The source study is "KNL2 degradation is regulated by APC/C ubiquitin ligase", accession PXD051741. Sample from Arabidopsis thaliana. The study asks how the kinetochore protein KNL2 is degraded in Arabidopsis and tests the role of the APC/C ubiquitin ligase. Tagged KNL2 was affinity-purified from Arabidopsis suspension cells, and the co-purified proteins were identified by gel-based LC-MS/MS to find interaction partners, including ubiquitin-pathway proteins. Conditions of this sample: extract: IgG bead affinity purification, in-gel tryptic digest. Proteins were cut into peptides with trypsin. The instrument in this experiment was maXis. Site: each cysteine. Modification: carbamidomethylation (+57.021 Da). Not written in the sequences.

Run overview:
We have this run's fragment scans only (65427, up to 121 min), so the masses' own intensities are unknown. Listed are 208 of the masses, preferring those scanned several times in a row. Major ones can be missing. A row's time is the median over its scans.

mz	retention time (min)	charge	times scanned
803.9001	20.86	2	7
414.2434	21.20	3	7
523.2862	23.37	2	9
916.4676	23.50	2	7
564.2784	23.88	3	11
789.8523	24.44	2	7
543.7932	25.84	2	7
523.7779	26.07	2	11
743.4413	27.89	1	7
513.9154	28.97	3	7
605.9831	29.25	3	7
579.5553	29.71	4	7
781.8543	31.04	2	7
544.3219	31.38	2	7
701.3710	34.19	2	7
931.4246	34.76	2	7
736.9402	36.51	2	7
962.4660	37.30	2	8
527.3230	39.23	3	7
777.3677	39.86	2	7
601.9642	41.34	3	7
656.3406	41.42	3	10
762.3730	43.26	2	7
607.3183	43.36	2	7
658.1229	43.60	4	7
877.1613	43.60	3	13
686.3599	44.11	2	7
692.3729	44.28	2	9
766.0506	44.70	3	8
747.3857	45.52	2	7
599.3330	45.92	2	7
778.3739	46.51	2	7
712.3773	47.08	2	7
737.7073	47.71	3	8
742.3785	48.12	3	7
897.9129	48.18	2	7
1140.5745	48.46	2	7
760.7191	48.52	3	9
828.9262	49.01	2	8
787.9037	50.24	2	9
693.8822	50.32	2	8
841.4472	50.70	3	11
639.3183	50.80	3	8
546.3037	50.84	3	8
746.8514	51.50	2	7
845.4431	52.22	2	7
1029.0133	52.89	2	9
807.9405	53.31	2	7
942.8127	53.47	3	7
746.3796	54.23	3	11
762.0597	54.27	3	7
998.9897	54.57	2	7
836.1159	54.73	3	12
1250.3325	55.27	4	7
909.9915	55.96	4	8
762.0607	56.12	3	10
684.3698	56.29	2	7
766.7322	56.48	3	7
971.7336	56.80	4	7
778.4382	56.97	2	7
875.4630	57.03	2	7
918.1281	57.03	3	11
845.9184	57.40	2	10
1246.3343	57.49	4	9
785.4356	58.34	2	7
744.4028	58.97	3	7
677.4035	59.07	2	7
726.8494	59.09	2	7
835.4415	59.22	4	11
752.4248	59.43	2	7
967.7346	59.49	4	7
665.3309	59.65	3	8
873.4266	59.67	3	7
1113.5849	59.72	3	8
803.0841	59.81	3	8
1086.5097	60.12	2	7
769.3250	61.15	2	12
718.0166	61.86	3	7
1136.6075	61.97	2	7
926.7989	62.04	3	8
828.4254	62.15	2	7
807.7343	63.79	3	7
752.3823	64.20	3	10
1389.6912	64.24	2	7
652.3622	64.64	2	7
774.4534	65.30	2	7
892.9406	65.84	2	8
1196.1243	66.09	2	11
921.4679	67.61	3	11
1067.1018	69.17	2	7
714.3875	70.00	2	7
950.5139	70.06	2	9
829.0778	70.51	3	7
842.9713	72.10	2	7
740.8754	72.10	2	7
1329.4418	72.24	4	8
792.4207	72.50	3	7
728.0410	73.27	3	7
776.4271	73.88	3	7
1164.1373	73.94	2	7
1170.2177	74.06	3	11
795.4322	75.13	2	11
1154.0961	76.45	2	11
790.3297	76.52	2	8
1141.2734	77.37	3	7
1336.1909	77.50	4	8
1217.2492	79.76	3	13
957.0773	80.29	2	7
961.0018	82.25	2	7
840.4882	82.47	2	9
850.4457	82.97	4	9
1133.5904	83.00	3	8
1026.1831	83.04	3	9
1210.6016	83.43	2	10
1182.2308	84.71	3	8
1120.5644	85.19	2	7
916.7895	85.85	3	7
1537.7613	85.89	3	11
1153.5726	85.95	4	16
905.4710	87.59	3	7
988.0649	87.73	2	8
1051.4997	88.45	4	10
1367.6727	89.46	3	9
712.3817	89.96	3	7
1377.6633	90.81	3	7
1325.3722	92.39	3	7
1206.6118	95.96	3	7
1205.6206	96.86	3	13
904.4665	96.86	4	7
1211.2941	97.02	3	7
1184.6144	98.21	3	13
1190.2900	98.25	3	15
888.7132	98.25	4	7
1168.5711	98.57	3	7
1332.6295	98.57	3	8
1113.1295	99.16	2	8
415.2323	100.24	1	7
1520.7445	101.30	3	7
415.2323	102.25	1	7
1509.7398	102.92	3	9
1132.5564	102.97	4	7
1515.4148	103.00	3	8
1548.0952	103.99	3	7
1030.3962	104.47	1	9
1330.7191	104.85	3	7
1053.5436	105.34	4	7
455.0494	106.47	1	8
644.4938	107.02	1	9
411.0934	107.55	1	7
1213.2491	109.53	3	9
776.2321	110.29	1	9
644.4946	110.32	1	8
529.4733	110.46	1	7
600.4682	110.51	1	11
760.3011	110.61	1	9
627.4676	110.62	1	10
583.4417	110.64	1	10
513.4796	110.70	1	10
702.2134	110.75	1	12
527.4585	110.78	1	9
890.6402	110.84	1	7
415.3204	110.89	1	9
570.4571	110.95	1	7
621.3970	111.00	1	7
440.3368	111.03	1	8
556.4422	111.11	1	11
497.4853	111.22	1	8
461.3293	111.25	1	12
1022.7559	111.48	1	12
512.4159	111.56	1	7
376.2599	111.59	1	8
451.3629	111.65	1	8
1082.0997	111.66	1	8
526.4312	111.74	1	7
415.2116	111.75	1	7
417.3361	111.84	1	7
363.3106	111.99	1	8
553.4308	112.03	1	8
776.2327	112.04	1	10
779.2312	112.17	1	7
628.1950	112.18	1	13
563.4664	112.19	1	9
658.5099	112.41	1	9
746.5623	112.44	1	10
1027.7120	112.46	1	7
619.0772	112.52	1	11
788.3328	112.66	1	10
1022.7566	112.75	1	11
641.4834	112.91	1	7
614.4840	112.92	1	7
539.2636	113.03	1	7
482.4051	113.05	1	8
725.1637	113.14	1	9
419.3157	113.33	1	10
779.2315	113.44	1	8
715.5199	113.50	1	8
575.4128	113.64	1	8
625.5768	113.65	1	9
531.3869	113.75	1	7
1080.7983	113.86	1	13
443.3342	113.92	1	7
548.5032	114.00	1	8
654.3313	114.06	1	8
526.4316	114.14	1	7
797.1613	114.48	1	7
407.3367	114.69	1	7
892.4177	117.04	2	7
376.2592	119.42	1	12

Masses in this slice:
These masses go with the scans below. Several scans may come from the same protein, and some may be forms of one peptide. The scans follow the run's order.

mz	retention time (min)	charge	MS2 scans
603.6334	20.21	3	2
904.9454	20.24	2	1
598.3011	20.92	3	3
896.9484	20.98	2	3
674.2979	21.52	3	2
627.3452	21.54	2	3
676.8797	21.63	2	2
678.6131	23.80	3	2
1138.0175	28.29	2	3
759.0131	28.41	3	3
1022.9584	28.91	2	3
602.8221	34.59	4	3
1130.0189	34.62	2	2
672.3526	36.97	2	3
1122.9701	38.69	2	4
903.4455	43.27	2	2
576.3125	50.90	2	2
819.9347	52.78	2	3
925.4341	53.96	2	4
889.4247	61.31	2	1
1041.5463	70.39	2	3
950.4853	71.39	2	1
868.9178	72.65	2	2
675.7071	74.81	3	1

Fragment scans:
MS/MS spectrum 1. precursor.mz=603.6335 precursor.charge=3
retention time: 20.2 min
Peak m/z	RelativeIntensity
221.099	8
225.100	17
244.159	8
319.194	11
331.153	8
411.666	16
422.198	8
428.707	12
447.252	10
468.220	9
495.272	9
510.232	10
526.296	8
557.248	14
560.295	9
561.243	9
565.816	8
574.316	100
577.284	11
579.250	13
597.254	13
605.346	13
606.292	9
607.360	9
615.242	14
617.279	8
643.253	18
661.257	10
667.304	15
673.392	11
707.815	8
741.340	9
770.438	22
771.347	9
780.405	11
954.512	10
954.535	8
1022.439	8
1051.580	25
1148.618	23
Proposed sequence: M[+15.9949]TTSSHPPPSPVPTTQK
Match probability: 90%
Source protein: Protein ESSENTIAL FOR POTEXVIRUS ACCUMULATION 1 (EXA1, Q9FMM3)
Assigned peaks:
ion	m/z
y5+	574.316
y6+	673.392
y7+	770.438
y9+	954.535
y10+	1051.580
y10++	526.296
y11+	1148.618
b6+	661.257
y11-H2O++	565.816
b6-H2O+	643.253
a2+	221.099
SH internal	225.100

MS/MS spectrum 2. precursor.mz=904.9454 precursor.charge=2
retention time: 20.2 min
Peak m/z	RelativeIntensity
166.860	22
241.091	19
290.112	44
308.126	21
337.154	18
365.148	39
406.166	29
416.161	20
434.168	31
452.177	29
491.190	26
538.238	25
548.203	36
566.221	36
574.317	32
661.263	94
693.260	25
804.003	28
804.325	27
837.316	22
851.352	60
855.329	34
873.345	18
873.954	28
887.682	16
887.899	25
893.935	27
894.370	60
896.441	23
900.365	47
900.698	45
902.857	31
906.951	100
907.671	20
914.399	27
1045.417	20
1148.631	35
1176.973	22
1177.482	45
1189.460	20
The same neutral mass as scan 1, at another charge and at about the same time. The peaks in common include scan 1's b6+, y5+ and y11+.
Proposed sequence: M[+15.9949]TTSSHPPPSPVPTTQK
Match probability: 60%
Source protein: Protein ESSENTIAL FOR POTEXVIRUS ACCUMULATION 1 (EXA1, Q9FMM3), if the peptide is right
Assigned peaks:
ion	m/z
y5+	574.317
y11+	1148.631
b6+	661.263
p-NH3++	896.441

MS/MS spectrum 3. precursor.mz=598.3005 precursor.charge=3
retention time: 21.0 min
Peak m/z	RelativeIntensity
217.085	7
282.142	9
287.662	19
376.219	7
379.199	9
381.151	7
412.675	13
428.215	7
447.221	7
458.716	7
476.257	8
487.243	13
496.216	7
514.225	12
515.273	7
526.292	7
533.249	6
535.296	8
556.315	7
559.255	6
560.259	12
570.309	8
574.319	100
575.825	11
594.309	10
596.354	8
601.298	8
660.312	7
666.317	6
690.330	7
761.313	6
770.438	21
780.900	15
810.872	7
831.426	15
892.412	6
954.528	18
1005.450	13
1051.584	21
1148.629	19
Relative to scan 1, this peptide measures about 16.00 Da lighter. The peaks in common include that scan's y5+, y7+, y9+, y10+, y10++ and y11+.
Proposed sequence: MTTSSHPPPSPVPTTQK
Match probability: 99%
Source protein: Protein ESSENTIAL FOR POTEXVIRUS ACCUMULATION 1 (EXA1, Q9FMM3)
Assigned peaks:
ion	m/z
y3+	376.219
y5+	574.319
y5++	287.662
y7+	770.438
y9+	954.528
y10+	1051.584
y10++	526.292
y11+	1148.629
y15++	780.900
y16++	831.426
y5-H2O+	556.315
b10-H2O+	1005.450
PPPS internal	379.199
PTTQ internal	428.215

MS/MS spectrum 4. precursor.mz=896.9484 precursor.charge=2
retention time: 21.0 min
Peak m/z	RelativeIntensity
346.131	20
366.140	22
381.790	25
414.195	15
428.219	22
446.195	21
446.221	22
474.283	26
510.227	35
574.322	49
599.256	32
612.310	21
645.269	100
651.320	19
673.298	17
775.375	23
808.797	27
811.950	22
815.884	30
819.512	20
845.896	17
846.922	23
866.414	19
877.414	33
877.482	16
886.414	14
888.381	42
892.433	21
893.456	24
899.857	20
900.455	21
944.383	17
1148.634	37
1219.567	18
Compared with scan 1, this peptide measures about 16.00 Da lighter. Recurring here: that scan's y5+ and y11+. Moved by the same mass: that scan's b6+ to 645.269.
Proposed sequence: MTTSSHPPPSPVPTTQK
Match probability: 60%
Source protein: Protein ESSENTIAL FOR POTEXVIRUS ACCUMULATION 1 (EXA1, Q9FMM3), if the peptide is right
Assigned peaks:
ion	m/z
y5+	574.322
y11+	1148.634
b6+	645.269
b12+	1219.567

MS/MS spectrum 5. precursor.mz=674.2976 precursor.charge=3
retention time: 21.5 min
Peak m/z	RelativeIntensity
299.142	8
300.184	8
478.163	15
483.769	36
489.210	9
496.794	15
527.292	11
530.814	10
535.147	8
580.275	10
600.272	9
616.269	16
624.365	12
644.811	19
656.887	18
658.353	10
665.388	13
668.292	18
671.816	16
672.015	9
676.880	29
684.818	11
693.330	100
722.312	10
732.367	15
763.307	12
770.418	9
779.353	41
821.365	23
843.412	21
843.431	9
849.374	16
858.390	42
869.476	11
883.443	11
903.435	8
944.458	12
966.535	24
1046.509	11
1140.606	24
Proposed sequence: TGM[+15.9949]GTGDPNQYGNHSDVVR
Match probability: 90%
Source protein: Protein ESSENTIAL FOR POTEXVIRUS ACCUMULATION 1 (EXA1, Q9FMM3)
Assigned peaks:
ion	m/z
y8+	883.443
y9+	1046.509
y11++	644.811
y12++	693.330
y14++	779.353
y16++	858.390
y12-NH3++	684.818
y15-NH3++	821.365
y16-H2O++	849.374
p-H2O+++	668.292

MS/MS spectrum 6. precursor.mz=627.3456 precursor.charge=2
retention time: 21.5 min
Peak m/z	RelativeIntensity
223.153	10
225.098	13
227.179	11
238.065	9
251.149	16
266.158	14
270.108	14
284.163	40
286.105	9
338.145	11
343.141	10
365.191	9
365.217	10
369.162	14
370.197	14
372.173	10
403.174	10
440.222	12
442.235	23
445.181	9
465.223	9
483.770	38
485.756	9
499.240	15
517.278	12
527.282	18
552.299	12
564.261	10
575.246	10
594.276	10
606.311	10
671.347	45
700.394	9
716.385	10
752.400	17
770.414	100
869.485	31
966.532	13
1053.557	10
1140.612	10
Proposed sequence: LSSPVVTQASHK
Match probability: 99%
Source protein: Protein ESSENTIAL FOR POTEXVIRUS ACCUMULATION 1 (EXA1, Q9FMM3)
Assigned peaks:
ion	m/z
y4+	442.235
y6+	671.347
y7+	770.414
y8+	869.485
y9+	966.532
y9++	483.770
y10+	1053.557
y10++	527.282
y11+	1140.612
y2-H2O+	266.158
y5-H2O+	552.299
y7-H2O+	752.400
SH internal	225.098

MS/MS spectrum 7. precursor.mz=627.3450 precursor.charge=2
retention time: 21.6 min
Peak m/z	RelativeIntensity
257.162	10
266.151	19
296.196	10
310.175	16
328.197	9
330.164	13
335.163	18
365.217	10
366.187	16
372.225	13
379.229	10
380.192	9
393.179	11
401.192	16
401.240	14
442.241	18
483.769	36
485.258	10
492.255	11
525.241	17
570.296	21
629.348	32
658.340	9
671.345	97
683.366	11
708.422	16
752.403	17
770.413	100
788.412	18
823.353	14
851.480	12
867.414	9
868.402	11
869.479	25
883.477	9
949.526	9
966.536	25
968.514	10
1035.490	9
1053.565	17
Same precursor as scan 6 and at about the same time. The peaks in common include scan 6's y4+, y6+, y7+, y8+, y9+, y9++ and y10+.
Proposed sequence: LSSPVVTQASHK
Match probability: 99%
Source protein: Protein ESSENTIAL FOR POTEXVIRUS ACCUMULATION 1 (EXA1, Q9FMM3)
Assigned peaks:
ion	m/z
y4+	442.241
y5+	570.296
y6+	671.345
y7+	770.413
y8+	869.479
y9+	966.536
y9++	483.769
y10+	1053.565
b9+	883.477
y7-H2O+	752.403
y8-H2O+	851.480
PVV internal	296.196

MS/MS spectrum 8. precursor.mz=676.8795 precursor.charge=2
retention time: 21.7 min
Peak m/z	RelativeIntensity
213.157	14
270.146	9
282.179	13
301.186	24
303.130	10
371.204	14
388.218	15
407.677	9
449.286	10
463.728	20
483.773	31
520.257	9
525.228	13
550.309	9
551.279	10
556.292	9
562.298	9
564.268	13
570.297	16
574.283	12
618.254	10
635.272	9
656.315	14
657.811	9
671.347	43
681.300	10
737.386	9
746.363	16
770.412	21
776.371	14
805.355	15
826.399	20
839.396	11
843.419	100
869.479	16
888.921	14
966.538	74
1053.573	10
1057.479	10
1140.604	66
Compared with scan 6, this peptide measures about 99.07 Da heavier. Recurring here: scan 6's y6+, y7+, y8+, y9+, y9++, y10+ and y11+.
Proposed sequence: VLSSPVVTQASHK
Match probability: 99%
Source protein: Protein ESSENTIAL FOR POTEXVIRUS ACCUMULATION 1 (EXA1, Q9FMM3)
Assigned peaks:
ion	m/z
y3+	371.204
y5+	570.297
y6+	671.347
y7+	770.412
y8+	869.479
y9+	966.538
y9++	483.773
y10+	1053.573
y11+	1140.604
b2+	213.157
y11-NH3++	562.298
b3-H2O+	282.179
Probable co-eluting peptide: FGSNTPATADSPGK [z=2] - y3+ 301.186, y4+ 388.218, y6+ 574.283, y8+ 746.363, y9+ 843.419

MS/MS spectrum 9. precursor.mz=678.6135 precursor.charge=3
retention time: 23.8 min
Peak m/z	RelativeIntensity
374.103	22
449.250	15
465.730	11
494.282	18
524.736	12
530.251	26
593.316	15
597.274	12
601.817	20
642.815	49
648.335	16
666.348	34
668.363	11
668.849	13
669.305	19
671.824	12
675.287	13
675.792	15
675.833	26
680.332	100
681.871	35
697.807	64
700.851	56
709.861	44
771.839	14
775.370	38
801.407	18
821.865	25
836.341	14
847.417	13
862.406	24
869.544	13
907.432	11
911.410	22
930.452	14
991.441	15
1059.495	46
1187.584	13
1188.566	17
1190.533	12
Proposed sequence: EDM[+15.9949]TFGAEESKDESGETR
Match probability: 60%
Source protein: Protein ESSENTIAL FOR POTEXVIRUS ACCUMULATION 1 (EXA1, Q9FMM3), if the peptide is right
Assigned peaks:
ion	m/z
y12++	669.305
y13++	697.807
y15++	821.865
y9-NH3+	991.441
b3-H2O+	374.103

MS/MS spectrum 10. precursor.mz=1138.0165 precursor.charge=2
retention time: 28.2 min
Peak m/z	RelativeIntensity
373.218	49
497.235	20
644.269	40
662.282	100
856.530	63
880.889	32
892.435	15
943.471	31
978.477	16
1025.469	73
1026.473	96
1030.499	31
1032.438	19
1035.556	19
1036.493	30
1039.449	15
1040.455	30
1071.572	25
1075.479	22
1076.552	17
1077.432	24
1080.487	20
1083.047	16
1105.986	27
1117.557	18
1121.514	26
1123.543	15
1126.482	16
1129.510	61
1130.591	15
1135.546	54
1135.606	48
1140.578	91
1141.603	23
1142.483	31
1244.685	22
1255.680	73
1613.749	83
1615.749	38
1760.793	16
Proposed sequence: ESANLM[+15.9949]PGSENVSENAQQPTR
Match probability: 90%
Source protein: Protein ESSENTIAL FOR POTEXVIRUS ACCUMULATION 1 (EXA1, Q9FMM3)
Assigned peaks:
ion	m/z
y3+	373.218
y8+	943.471
y9+	1030.499
y15+	1613.749
y16+	1760.793
y16++	880.889
b6+	662.282
b10+	1032.438
b5-H2O+	497.235
b6-H2O+	644.269
p-NH3++	1129.510

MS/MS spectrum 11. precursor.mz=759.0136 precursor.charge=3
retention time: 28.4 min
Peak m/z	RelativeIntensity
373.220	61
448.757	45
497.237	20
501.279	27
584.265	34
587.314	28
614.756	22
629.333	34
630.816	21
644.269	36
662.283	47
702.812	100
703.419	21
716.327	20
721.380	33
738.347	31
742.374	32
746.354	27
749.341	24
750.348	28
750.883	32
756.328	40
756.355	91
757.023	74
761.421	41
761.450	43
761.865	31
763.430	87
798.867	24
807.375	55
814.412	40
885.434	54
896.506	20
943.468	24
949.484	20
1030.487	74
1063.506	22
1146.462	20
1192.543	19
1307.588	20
Same neutral mass as scan 10, in a different charge state and at about the same time. The peaks in common include scan 10's b6+, y3+, y8+ and y9+.
Proposed sequence: ESANLM[+15.9949]PGSENVSENAQQPTR
Match probability: 90%
Source protein: Protein ESSENTIAL FOR POTEXVIRUS ACCUMULATION 1 (EXA1, Q9FMM3)
Assigned peaks:
ion	m/z
y3+	373.220
y4+	501.279
y5+	629.333
y7+	814.412
y8+	943.468
y9+	1030.487
y15++	807.375
b6+	662.283
b11+	1146.462
y14-NH3++	750.348
y15-NH3++	798.867
b5-H2O+	497.237
b6-H2O+	644.269
PGSENV internal	584.265

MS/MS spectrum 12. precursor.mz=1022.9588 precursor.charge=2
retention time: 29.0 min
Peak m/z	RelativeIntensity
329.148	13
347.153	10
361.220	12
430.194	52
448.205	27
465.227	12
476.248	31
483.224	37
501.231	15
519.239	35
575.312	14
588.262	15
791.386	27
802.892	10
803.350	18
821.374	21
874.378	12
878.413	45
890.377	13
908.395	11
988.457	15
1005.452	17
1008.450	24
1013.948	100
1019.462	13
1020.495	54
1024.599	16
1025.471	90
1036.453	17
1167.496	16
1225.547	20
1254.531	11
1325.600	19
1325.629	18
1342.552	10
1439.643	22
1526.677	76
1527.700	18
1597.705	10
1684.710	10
Proposed sequence: SSTATASNTSQMSSEVDSVR
Match probability: 99%
Source protein: Protein ESSENTIAL FOR POTEXVIRUS ACCUMULATION 1 (EXA1, Q9FMM3)
Assigned peaks:
ion	m/z
y3+	361.220
y4+	476.248
y5+	575.312
y7+	791.386
y8+	878.413
y12+	1325.600
y13+	1439.643
y14+	1526.677
y15+	1597.705
b4+	347.153
b5+	448.205
b6+	519.239
b9+	821.374
b10+	908.395
b11+	1036.453
b12+	1167.496
b13+	1254.531
b17+	1684.710
b4-H2O+	329.148
b5-H2O+	430.194
b6-H2O+	501.231
b7-H2O+	588.262
b9-H2O+	803.350
b10-H2O+	890.377
p-H2O++	1013.948

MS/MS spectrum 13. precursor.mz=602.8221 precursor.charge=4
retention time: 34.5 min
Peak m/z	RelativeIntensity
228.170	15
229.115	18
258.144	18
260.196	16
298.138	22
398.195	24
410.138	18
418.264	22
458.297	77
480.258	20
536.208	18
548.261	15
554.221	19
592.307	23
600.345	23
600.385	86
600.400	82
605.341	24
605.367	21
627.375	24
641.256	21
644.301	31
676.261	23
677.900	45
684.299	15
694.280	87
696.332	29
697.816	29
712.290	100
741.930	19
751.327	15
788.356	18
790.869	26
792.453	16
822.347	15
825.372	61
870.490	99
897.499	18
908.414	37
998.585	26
Proposed sequence: ETHGESAITQTGVVKPESVPTLK
Match probability: 99%
Source protein: Protein ESSENTIAL FOR POTEXVIRUS ACCUMULATION 1 (EXA1, Q9FMM3)
Assigned peaks:
ion	m/z
y2+	260.196
y4+	458.297
y8+	870.490
y9+	998.585
y12++	627.375
y13++	677.900
y14++	741.930
y15++	792.453
b5+	554.221
b6+	641.256
b7+	712.290
b8+	825.372
b5-H2O+	536.208
b7-H2O+	694.280
b9-H2O+	908.414
VK internal	228.170
TGV internal	258.144

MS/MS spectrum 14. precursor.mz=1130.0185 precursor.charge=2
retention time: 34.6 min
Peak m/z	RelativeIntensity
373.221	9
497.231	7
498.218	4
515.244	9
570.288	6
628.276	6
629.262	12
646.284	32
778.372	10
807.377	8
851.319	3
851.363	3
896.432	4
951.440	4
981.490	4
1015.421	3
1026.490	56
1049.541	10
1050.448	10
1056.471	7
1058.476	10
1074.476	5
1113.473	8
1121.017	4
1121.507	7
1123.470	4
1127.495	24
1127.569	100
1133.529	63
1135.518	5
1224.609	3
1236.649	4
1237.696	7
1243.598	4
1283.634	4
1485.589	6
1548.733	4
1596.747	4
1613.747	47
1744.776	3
Relative to scan 10, this peptide measures about 16.00 Da lighter. Recurring here: scan 10's y3+ and y15+. Moved by the same mass: that scan's b6+ to 646.284, y16+ to 1744.776.
Proposed sequence: ESANLMPGSENVSENAQQPTR
Match probability: 60%
Source protein: Protein ESSENTIAL FOR POTEXVIRUS ACCUMULATION 1 (EXA1, Q9FMM3), if the peptide is right
Assigned peaks:
ion	m/z
y3+	373.221
y11+	1243.598
y15+	1613.747
y15++	807.377
y16+	1744.776
b5+	515.244
b6+	646.284
b5-H2O+	497.231
b5-NH3+	498.218
b6-H2O+	628.276
b6-NH3+	629.262
p-H2O++	1121.017
p-NH3++	1121.507

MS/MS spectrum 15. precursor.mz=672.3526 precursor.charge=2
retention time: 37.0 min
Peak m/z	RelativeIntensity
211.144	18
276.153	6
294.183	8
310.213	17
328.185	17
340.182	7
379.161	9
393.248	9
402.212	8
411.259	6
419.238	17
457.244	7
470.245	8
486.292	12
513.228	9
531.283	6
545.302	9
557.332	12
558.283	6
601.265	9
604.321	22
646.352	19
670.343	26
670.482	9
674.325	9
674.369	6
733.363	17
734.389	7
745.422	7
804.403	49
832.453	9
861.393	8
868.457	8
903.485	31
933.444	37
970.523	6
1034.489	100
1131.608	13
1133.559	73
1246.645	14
Proposed sequence: PLVTEAEGQPFR
Match probability: 99%
Source protein: Protein STRICTOSIDINE SYNTHASE-LIKE 10 (SSL10, Q4V3D9)
Assigned peaks:
ion	m/z
y3+	419.238
y5+	604.321
y6+	733.363
y7+	804.403
y8+	933.444
y9+	1034.489
y10+	1133.559
y11+	1246.645
b2+	211.144
b3+	310.213
b4+	411.259
y3-NH3+	402.212
y10-H2O++	558.283
b4-H2O+	393.248

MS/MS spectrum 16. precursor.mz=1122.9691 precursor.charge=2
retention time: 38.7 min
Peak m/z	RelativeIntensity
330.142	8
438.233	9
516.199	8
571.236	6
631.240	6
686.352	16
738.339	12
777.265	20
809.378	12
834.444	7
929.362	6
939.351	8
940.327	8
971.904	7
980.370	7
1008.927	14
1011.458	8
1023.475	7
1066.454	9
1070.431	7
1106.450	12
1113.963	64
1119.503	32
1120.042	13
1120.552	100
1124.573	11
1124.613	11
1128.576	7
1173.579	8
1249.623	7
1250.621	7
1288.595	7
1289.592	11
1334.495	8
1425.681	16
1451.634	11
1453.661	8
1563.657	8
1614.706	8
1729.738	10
Proposed sequence: NNTGEDYYYNTTAANDGFSK
Match probability: 99%
Source protein: Protein ESSENTIAL FOR POTEXVIRUS ACCUMULATION 1 (EXA1, Q9FMM3)
Assigned peaks:
ion	m/z
y4+	438.233
y7+	738.339
y8+	809.378
y10+	1011.458
y12+	1288.595
y13+	1451.634
y14+	1614.706
y15+	1729.738
y18++	1008.927
b3+	330.142
b5+	516.199
b6+	631.240
b7-NH3+	777.265
b8-H2O+	939.351
b8-NH3+	940.327
p-H2O++	1113.963
y12+ isotope	1289.592

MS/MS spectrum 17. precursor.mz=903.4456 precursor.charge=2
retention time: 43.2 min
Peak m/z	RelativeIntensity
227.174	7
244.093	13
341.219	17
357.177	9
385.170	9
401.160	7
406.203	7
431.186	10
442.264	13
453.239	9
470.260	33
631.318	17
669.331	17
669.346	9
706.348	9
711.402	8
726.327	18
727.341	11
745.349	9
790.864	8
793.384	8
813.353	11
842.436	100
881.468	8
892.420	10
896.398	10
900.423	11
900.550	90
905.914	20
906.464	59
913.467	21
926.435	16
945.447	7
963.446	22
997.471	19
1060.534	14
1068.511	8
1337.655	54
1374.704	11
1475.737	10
Proposed sequence: NSQTGSGIFAPPEISGSR with an M+1 precursor
Match probability: 90%
Source protein: Protein STRICTOSIDINE SYNTHASE-LIKE 10 (SSL10, Q4V3D9)
Assigned peaks:
ion	m/z
y4+	406.203
y8+	842.436
y9+	913.467
y10+	1060.534
y14+	1374.704
y15+	1475.737
b4+	431.186
b8+	745.349
b9+	892.420
b10+	963.446
b8-H2O+	727.341
b10-H2O+	945.447

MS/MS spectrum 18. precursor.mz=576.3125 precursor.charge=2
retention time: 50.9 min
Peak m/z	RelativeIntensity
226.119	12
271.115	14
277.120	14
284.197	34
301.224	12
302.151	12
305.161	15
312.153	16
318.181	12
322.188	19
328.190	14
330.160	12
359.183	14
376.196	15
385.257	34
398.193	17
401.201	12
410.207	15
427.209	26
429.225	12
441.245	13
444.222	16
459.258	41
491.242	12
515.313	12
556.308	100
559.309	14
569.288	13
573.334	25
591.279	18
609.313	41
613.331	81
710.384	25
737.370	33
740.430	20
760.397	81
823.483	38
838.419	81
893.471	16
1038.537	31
Proposed sequence: LSLTQTWFR
Match probability: 99%
Source protein: Protein STRICTOSIDINE SYNTHASE-LIKE 10 (SSL10, Q4V3D9)
Assigned peaks:
ion	m/z
y2+	322.188
y4+	609.313
y4++	305.161
y5+	737.370
y6+	838.419
y8+	1038.537
y3-NH3+	491.242

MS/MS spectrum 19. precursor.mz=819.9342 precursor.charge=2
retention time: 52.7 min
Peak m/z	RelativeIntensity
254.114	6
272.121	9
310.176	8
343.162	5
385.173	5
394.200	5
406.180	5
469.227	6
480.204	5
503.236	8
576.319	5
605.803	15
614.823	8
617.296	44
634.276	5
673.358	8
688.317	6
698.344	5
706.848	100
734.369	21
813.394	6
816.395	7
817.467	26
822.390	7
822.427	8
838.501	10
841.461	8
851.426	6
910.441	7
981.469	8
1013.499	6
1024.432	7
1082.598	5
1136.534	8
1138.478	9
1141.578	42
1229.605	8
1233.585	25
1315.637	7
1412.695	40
Proposed sequence: LLPSSPEELSLYYK
Match probability: 90%
Source protein: Protein ESSENTIAL FOR POTEXVIRUS ACCUMULATION 1 (EXA1, Q9FMM3)
Assigned peaks:
ion	m/z
y2+	310.176
y5+	673.358
y9+	1141.578
y11+	1315.637
y12+	1412.695
y12++	706.848
y10-H2O++	605.803
y12-NH3++	698.344
PEEL internal	469.227

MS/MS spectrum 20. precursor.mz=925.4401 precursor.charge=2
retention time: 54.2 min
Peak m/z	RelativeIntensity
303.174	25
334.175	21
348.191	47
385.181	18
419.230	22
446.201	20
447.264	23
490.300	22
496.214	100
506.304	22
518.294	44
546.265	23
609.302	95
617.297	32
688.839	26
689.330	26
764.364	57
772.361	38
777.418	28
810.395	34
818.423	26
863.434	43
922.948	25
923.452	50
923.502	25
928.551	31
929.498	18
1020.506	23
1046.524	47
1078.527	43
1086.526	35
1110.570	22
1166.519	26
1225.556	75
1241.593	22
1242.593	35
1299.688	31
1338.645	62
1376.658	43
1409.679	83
Proposed sequence: [-17.0265]-QQQQLYSQVFADQQR
Match probability: 90%
Source protein: Protein ESSENTIAL FOR POTEXVIRUS ACCUMULATION 1 (EXA1, Q9FMM3)
Assigned peaks:
ion	m/z
y2+	303.174
y4+	546.265
y5+	617.297
y6+	764.364
y7+	863.434
y9+	1078.527
y10+	1241.593
b4+	496.214
b5+	609.302
b6+	772.361
b9+	1086.526
QQQ internal	385.181

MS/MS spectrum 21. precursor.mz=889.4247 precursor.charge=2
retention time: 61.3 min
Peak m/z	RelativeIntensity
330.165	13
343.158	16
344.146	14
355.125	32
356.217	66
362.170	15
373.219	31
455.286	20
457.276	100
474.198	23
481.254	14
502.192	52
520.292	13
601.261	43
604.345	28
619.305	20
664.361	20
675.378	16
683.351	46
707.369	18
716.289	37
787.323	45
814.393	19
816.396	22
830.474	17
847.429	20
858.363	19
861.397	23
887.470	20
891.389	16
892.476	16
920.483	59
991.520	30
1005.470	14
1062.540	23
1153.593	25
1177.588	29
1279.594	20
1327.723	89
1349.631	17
Proposed sequence: [-17.0265]-QNEFVDAAGTSAFPGVGK
Match probability: 99%
Source protein: Protein ESSENTIAL FOR POTEXVIRUS ACCUMULATION 1 (EXA1, Q9FMM3)
Assigned peaks:
ion	m/z
y5+	457.276
y6+	604.345
y7+	675.378
y10+	920.483
y11+	991.520
y13+	1177.588
b3+	355.125
b4+	502.192
b5+	601.261
b6+	716.289
b7+	787.323
b8+	858.363
a4+	474.198
FVD internal	362.170

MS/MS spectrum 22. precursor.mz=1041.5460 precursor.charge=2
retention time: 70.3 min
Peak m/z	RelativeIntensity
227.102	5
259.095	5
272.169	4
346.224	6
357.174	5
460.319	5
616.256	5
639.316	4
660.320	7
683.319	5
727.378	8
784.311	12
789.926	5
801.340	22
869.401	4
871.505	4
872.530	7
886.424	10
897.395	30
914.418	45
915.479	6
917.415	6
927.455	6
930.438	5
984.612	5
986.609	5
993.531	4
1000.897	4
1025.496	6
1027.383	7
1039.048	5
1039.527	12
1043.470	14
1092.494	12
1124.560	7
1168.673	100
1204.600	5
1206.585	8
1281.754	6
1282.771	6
Proposed sequence: DIQGSDNAIPLSPQWLLSK
Match probability: 90%
Source protein: Protein ESSENTIAL FOR POTEXVIRUS ACCUMULATION 1 (EXA1, Q9FMM3)
Assigned peaks:
ion	m/z
y4+	460.319
y7+	871.505
y10+	1168.673
y11+	1281.754
b3+	357.174
b6+	616.256
b8+	801.340
b9+	914.418
b11+	1124.560
b8-NH3+	784.311
b9-NH3+	897.395
a9+	886.424

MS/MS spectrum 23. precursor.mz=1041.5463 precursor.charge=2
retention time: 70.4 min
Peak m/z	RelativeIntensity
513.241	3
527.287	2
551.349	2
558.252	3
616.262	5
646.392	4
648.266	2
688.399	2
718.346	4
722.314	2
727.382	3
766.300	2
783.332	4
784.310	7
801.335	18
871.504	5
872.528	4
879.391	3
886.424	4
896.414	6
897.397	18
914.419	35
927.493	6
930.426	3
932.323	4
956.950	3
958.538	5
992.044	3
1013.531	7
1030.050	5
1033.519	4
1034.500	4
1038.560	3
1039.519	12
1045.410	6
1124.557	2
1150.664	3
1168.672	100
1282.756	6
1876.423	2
The same precursor as scan 22 and at about the same time. Recurring here: that scan's b6+, b8+, b9+, b11+, y7+ and y10+.
Proposed sequence: DIQGSDNAIPLSPQWLLSK
Match probability: 90%
Source protein: Protein ESSENTIAL FOR POTEXVIRUS ACCUMULATION 1 (EXA1, Q9FMM3)
Assigned peaks:
ion	m/z
y5+	646.392
y7+	871.504
y8+	958.538
y10+	1168.672
y17++	927.493
b6+	616.262
b8+	801.335
b9+	914.419
b11+	1124.557
y10-H2O+	1150.664
b8-H2O+	783.332
b8-NH3+	784.310
b9-H2O+	896.414
b9-NH3+	897.397
a9+	886.424

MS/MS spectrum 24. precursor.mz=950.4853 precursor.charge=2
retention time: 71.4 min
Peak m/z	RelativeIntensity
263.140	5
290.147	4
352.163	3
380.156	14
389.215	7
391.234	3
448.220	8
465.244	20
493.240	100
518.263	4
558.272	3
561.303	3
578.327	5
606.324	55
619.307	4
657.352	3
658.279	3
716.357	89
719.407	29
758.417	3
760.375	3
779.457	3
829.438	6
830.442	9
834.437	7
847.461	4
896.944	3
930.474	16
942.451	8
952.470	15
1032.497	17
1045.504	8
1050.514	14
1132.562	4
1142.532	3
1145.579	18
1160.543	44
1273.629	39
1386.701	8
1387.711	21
Proposed sequence: QGTNILLDDTLPTEVDR
Match probability: 99%
Source protein: 109 kDa U5 small nuclear ribonucleoprotein component GFL (GFL, F4JWP9)
Assigned peaks:
ion	m/z
y2+	290.147
y3+	389.215
y4+	518.263
y5+	619.307
y6+	716.357
y7+	829.438
y8+	930.474
y9+	1045.504
y10+	1160.543
y11+	1273.629
y12+	1386.701
y10-H2O+	1142.532
b9-H2O+	952.470

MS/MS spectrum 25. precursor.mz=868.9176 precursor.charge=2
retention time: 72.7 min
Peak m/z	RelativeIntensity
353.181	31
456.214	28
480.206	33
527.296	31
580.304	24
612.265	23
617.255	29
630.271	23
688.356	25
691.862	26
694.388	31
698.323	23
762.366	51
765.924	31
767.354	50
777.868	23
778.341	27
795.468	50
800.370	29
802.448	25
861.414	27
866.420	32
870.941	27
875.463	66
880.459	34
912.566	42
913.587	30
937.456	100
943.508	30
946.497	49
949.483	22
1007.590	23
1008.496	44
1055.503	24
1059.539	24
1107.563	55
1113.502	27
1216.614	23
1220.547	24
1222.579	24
Proposed sequence: DATLNDVAGLFCGLDR
Match probability: 90%
Source protein: Valine--tRNA ligase, chloroplastic/mitochondrial 2 (EMB2247, F4KE63)
Assigned peaks:
ion	m/z
y6+	767.354
y8+	937.456
y9+	1008.496
y10+	1107.563
y11+	1222.579
b6+	630.271
b8+	800.370
b6-H2O+	612.265

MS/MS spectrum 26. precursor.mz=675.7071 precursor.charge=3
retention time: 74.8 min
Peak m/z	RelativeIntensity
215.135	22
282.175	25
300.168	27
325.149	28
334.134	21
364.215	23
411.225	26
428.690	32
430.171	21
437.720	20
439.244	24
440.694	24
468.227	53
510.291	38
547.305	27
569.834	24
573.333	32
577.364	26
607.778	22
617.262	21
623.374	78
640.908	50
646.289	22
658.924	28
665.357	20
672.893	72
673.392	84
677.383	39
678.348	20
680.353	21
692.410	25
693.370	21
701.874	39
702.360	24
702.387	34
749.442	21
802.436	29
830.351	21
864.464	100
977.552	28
Proposed sequence: EVLPAIPSGPSLGDFVLWK
Match probability: 90%
Source protein: Protein ESSENTIAL FOR POTEXVIRUS ACCUMULATION 1 (EXA1, Q9FMM3)
Assigned peaks:
ion	m/z
y5+	692.410
y7+	864.464
y8+	977.552
y13++	701.874
b5+	510.291
b6+	623.374
y13-NH3++	693.370

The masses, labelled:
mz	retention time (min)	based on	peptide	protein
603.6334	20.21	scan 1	M[+15.9949]TTSSHPPPSPVPTTQK	EXA1
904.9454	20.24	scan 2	M[+15.9949]TTSSHPPPSPVPTTQK (uncertain)	EXA1, if the peptide is right
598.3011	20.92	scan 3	MTTSSHPPPSPVPTTQK	EXA1
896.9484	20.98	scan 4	MTTSSHPPPSPVPTTQK (uncertain)	EXA1, if the peptide is right
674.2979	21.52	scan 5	TGM[+15.9949]GTGDPNQYGNHSDVVR	EXA1
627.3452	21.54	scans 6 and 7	LSSPVVTQASHK	EXA1
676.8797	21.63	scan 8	VLSSPVVTQASHK	EXA1
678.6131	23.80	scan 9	EDM[+15.9949]TFGAEESKDESGETR (uncertain)	EXA1, if the peptide is right
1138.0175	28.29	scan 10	ESANLM[+15.9949]PGSENVSENAQQPTR	EXA1
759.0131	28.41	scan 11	ESANLM[+15.9949]PGSENVSENAQQPTR	EXA1
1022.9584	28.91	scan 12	SSTATASNTSQMSSEVDSVR	EXA1
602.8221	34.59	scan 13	ETHGESAITQTGVVKPESVPTLK	EXA1
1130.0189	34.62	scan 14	ESANLMPGSENVSENAQQPTR (uncertain)	EXA1, if the peptide is right
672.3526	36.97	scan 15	PLVTEAEGQPFR	SSL10
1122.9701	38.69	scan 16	NNTGEDYYYNTTAANDGFSK	EXA1
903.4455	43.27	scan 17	NSQTGSGIFAPPEISGSR with an M+1 precursor	SSL10
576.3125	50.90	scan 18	LSLTQTWFR	SSL10
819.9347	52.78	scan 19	LLPSSPEELSLYYK	EXA1
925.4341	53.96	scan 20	[-17.0265]-QQQQLYSQVFADQQR	EXA1
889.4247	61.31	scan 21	[-17.0265]-QNEFVDAAGTSAFPGVGK	EXA1
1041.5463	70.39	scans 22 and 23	DIQGSDNAIPLSPQWLLSK	EXA1
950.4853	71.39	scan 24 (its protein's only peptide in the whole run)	QGTNILLDDTLPTEVDR	GFL (rests on one peptide)
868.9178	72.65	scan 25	DATLNDVAGLFCGLDR	EMB2247
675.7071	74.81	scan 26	EVLPAIPSGPSLGDFVLWK	EXA1

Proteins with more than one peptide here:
- Scans 1, 3, 5, 6, 7, 8, 10, 11, 12, 13, 16, 19, 20, 21, 22, 23 and 26: 13 peptides of Protein ESSENTIAL FOR POTEXVIRUS ACCUMULATION 1 (EXA1, Q9FMM3). These scans cover residues 28-46, 52-70, 539-552, 618-635, 728-748, 893-907, 1165-1184, 1259-1281, 1386-1404, 1440-1456, 1550-1562 and 1656-1675 of its 1714 residues. Scans 2, 4, 9 and 14 may belong here too.
- Scans 15, 17 and 18: 3 peptides of Protein STRICTOSIDINE SYNTHASE-LIKE 10 (SSL10, Q4V3D9). These scans cover residues 23-40, 149-160 and 291-299 of its 374 residues.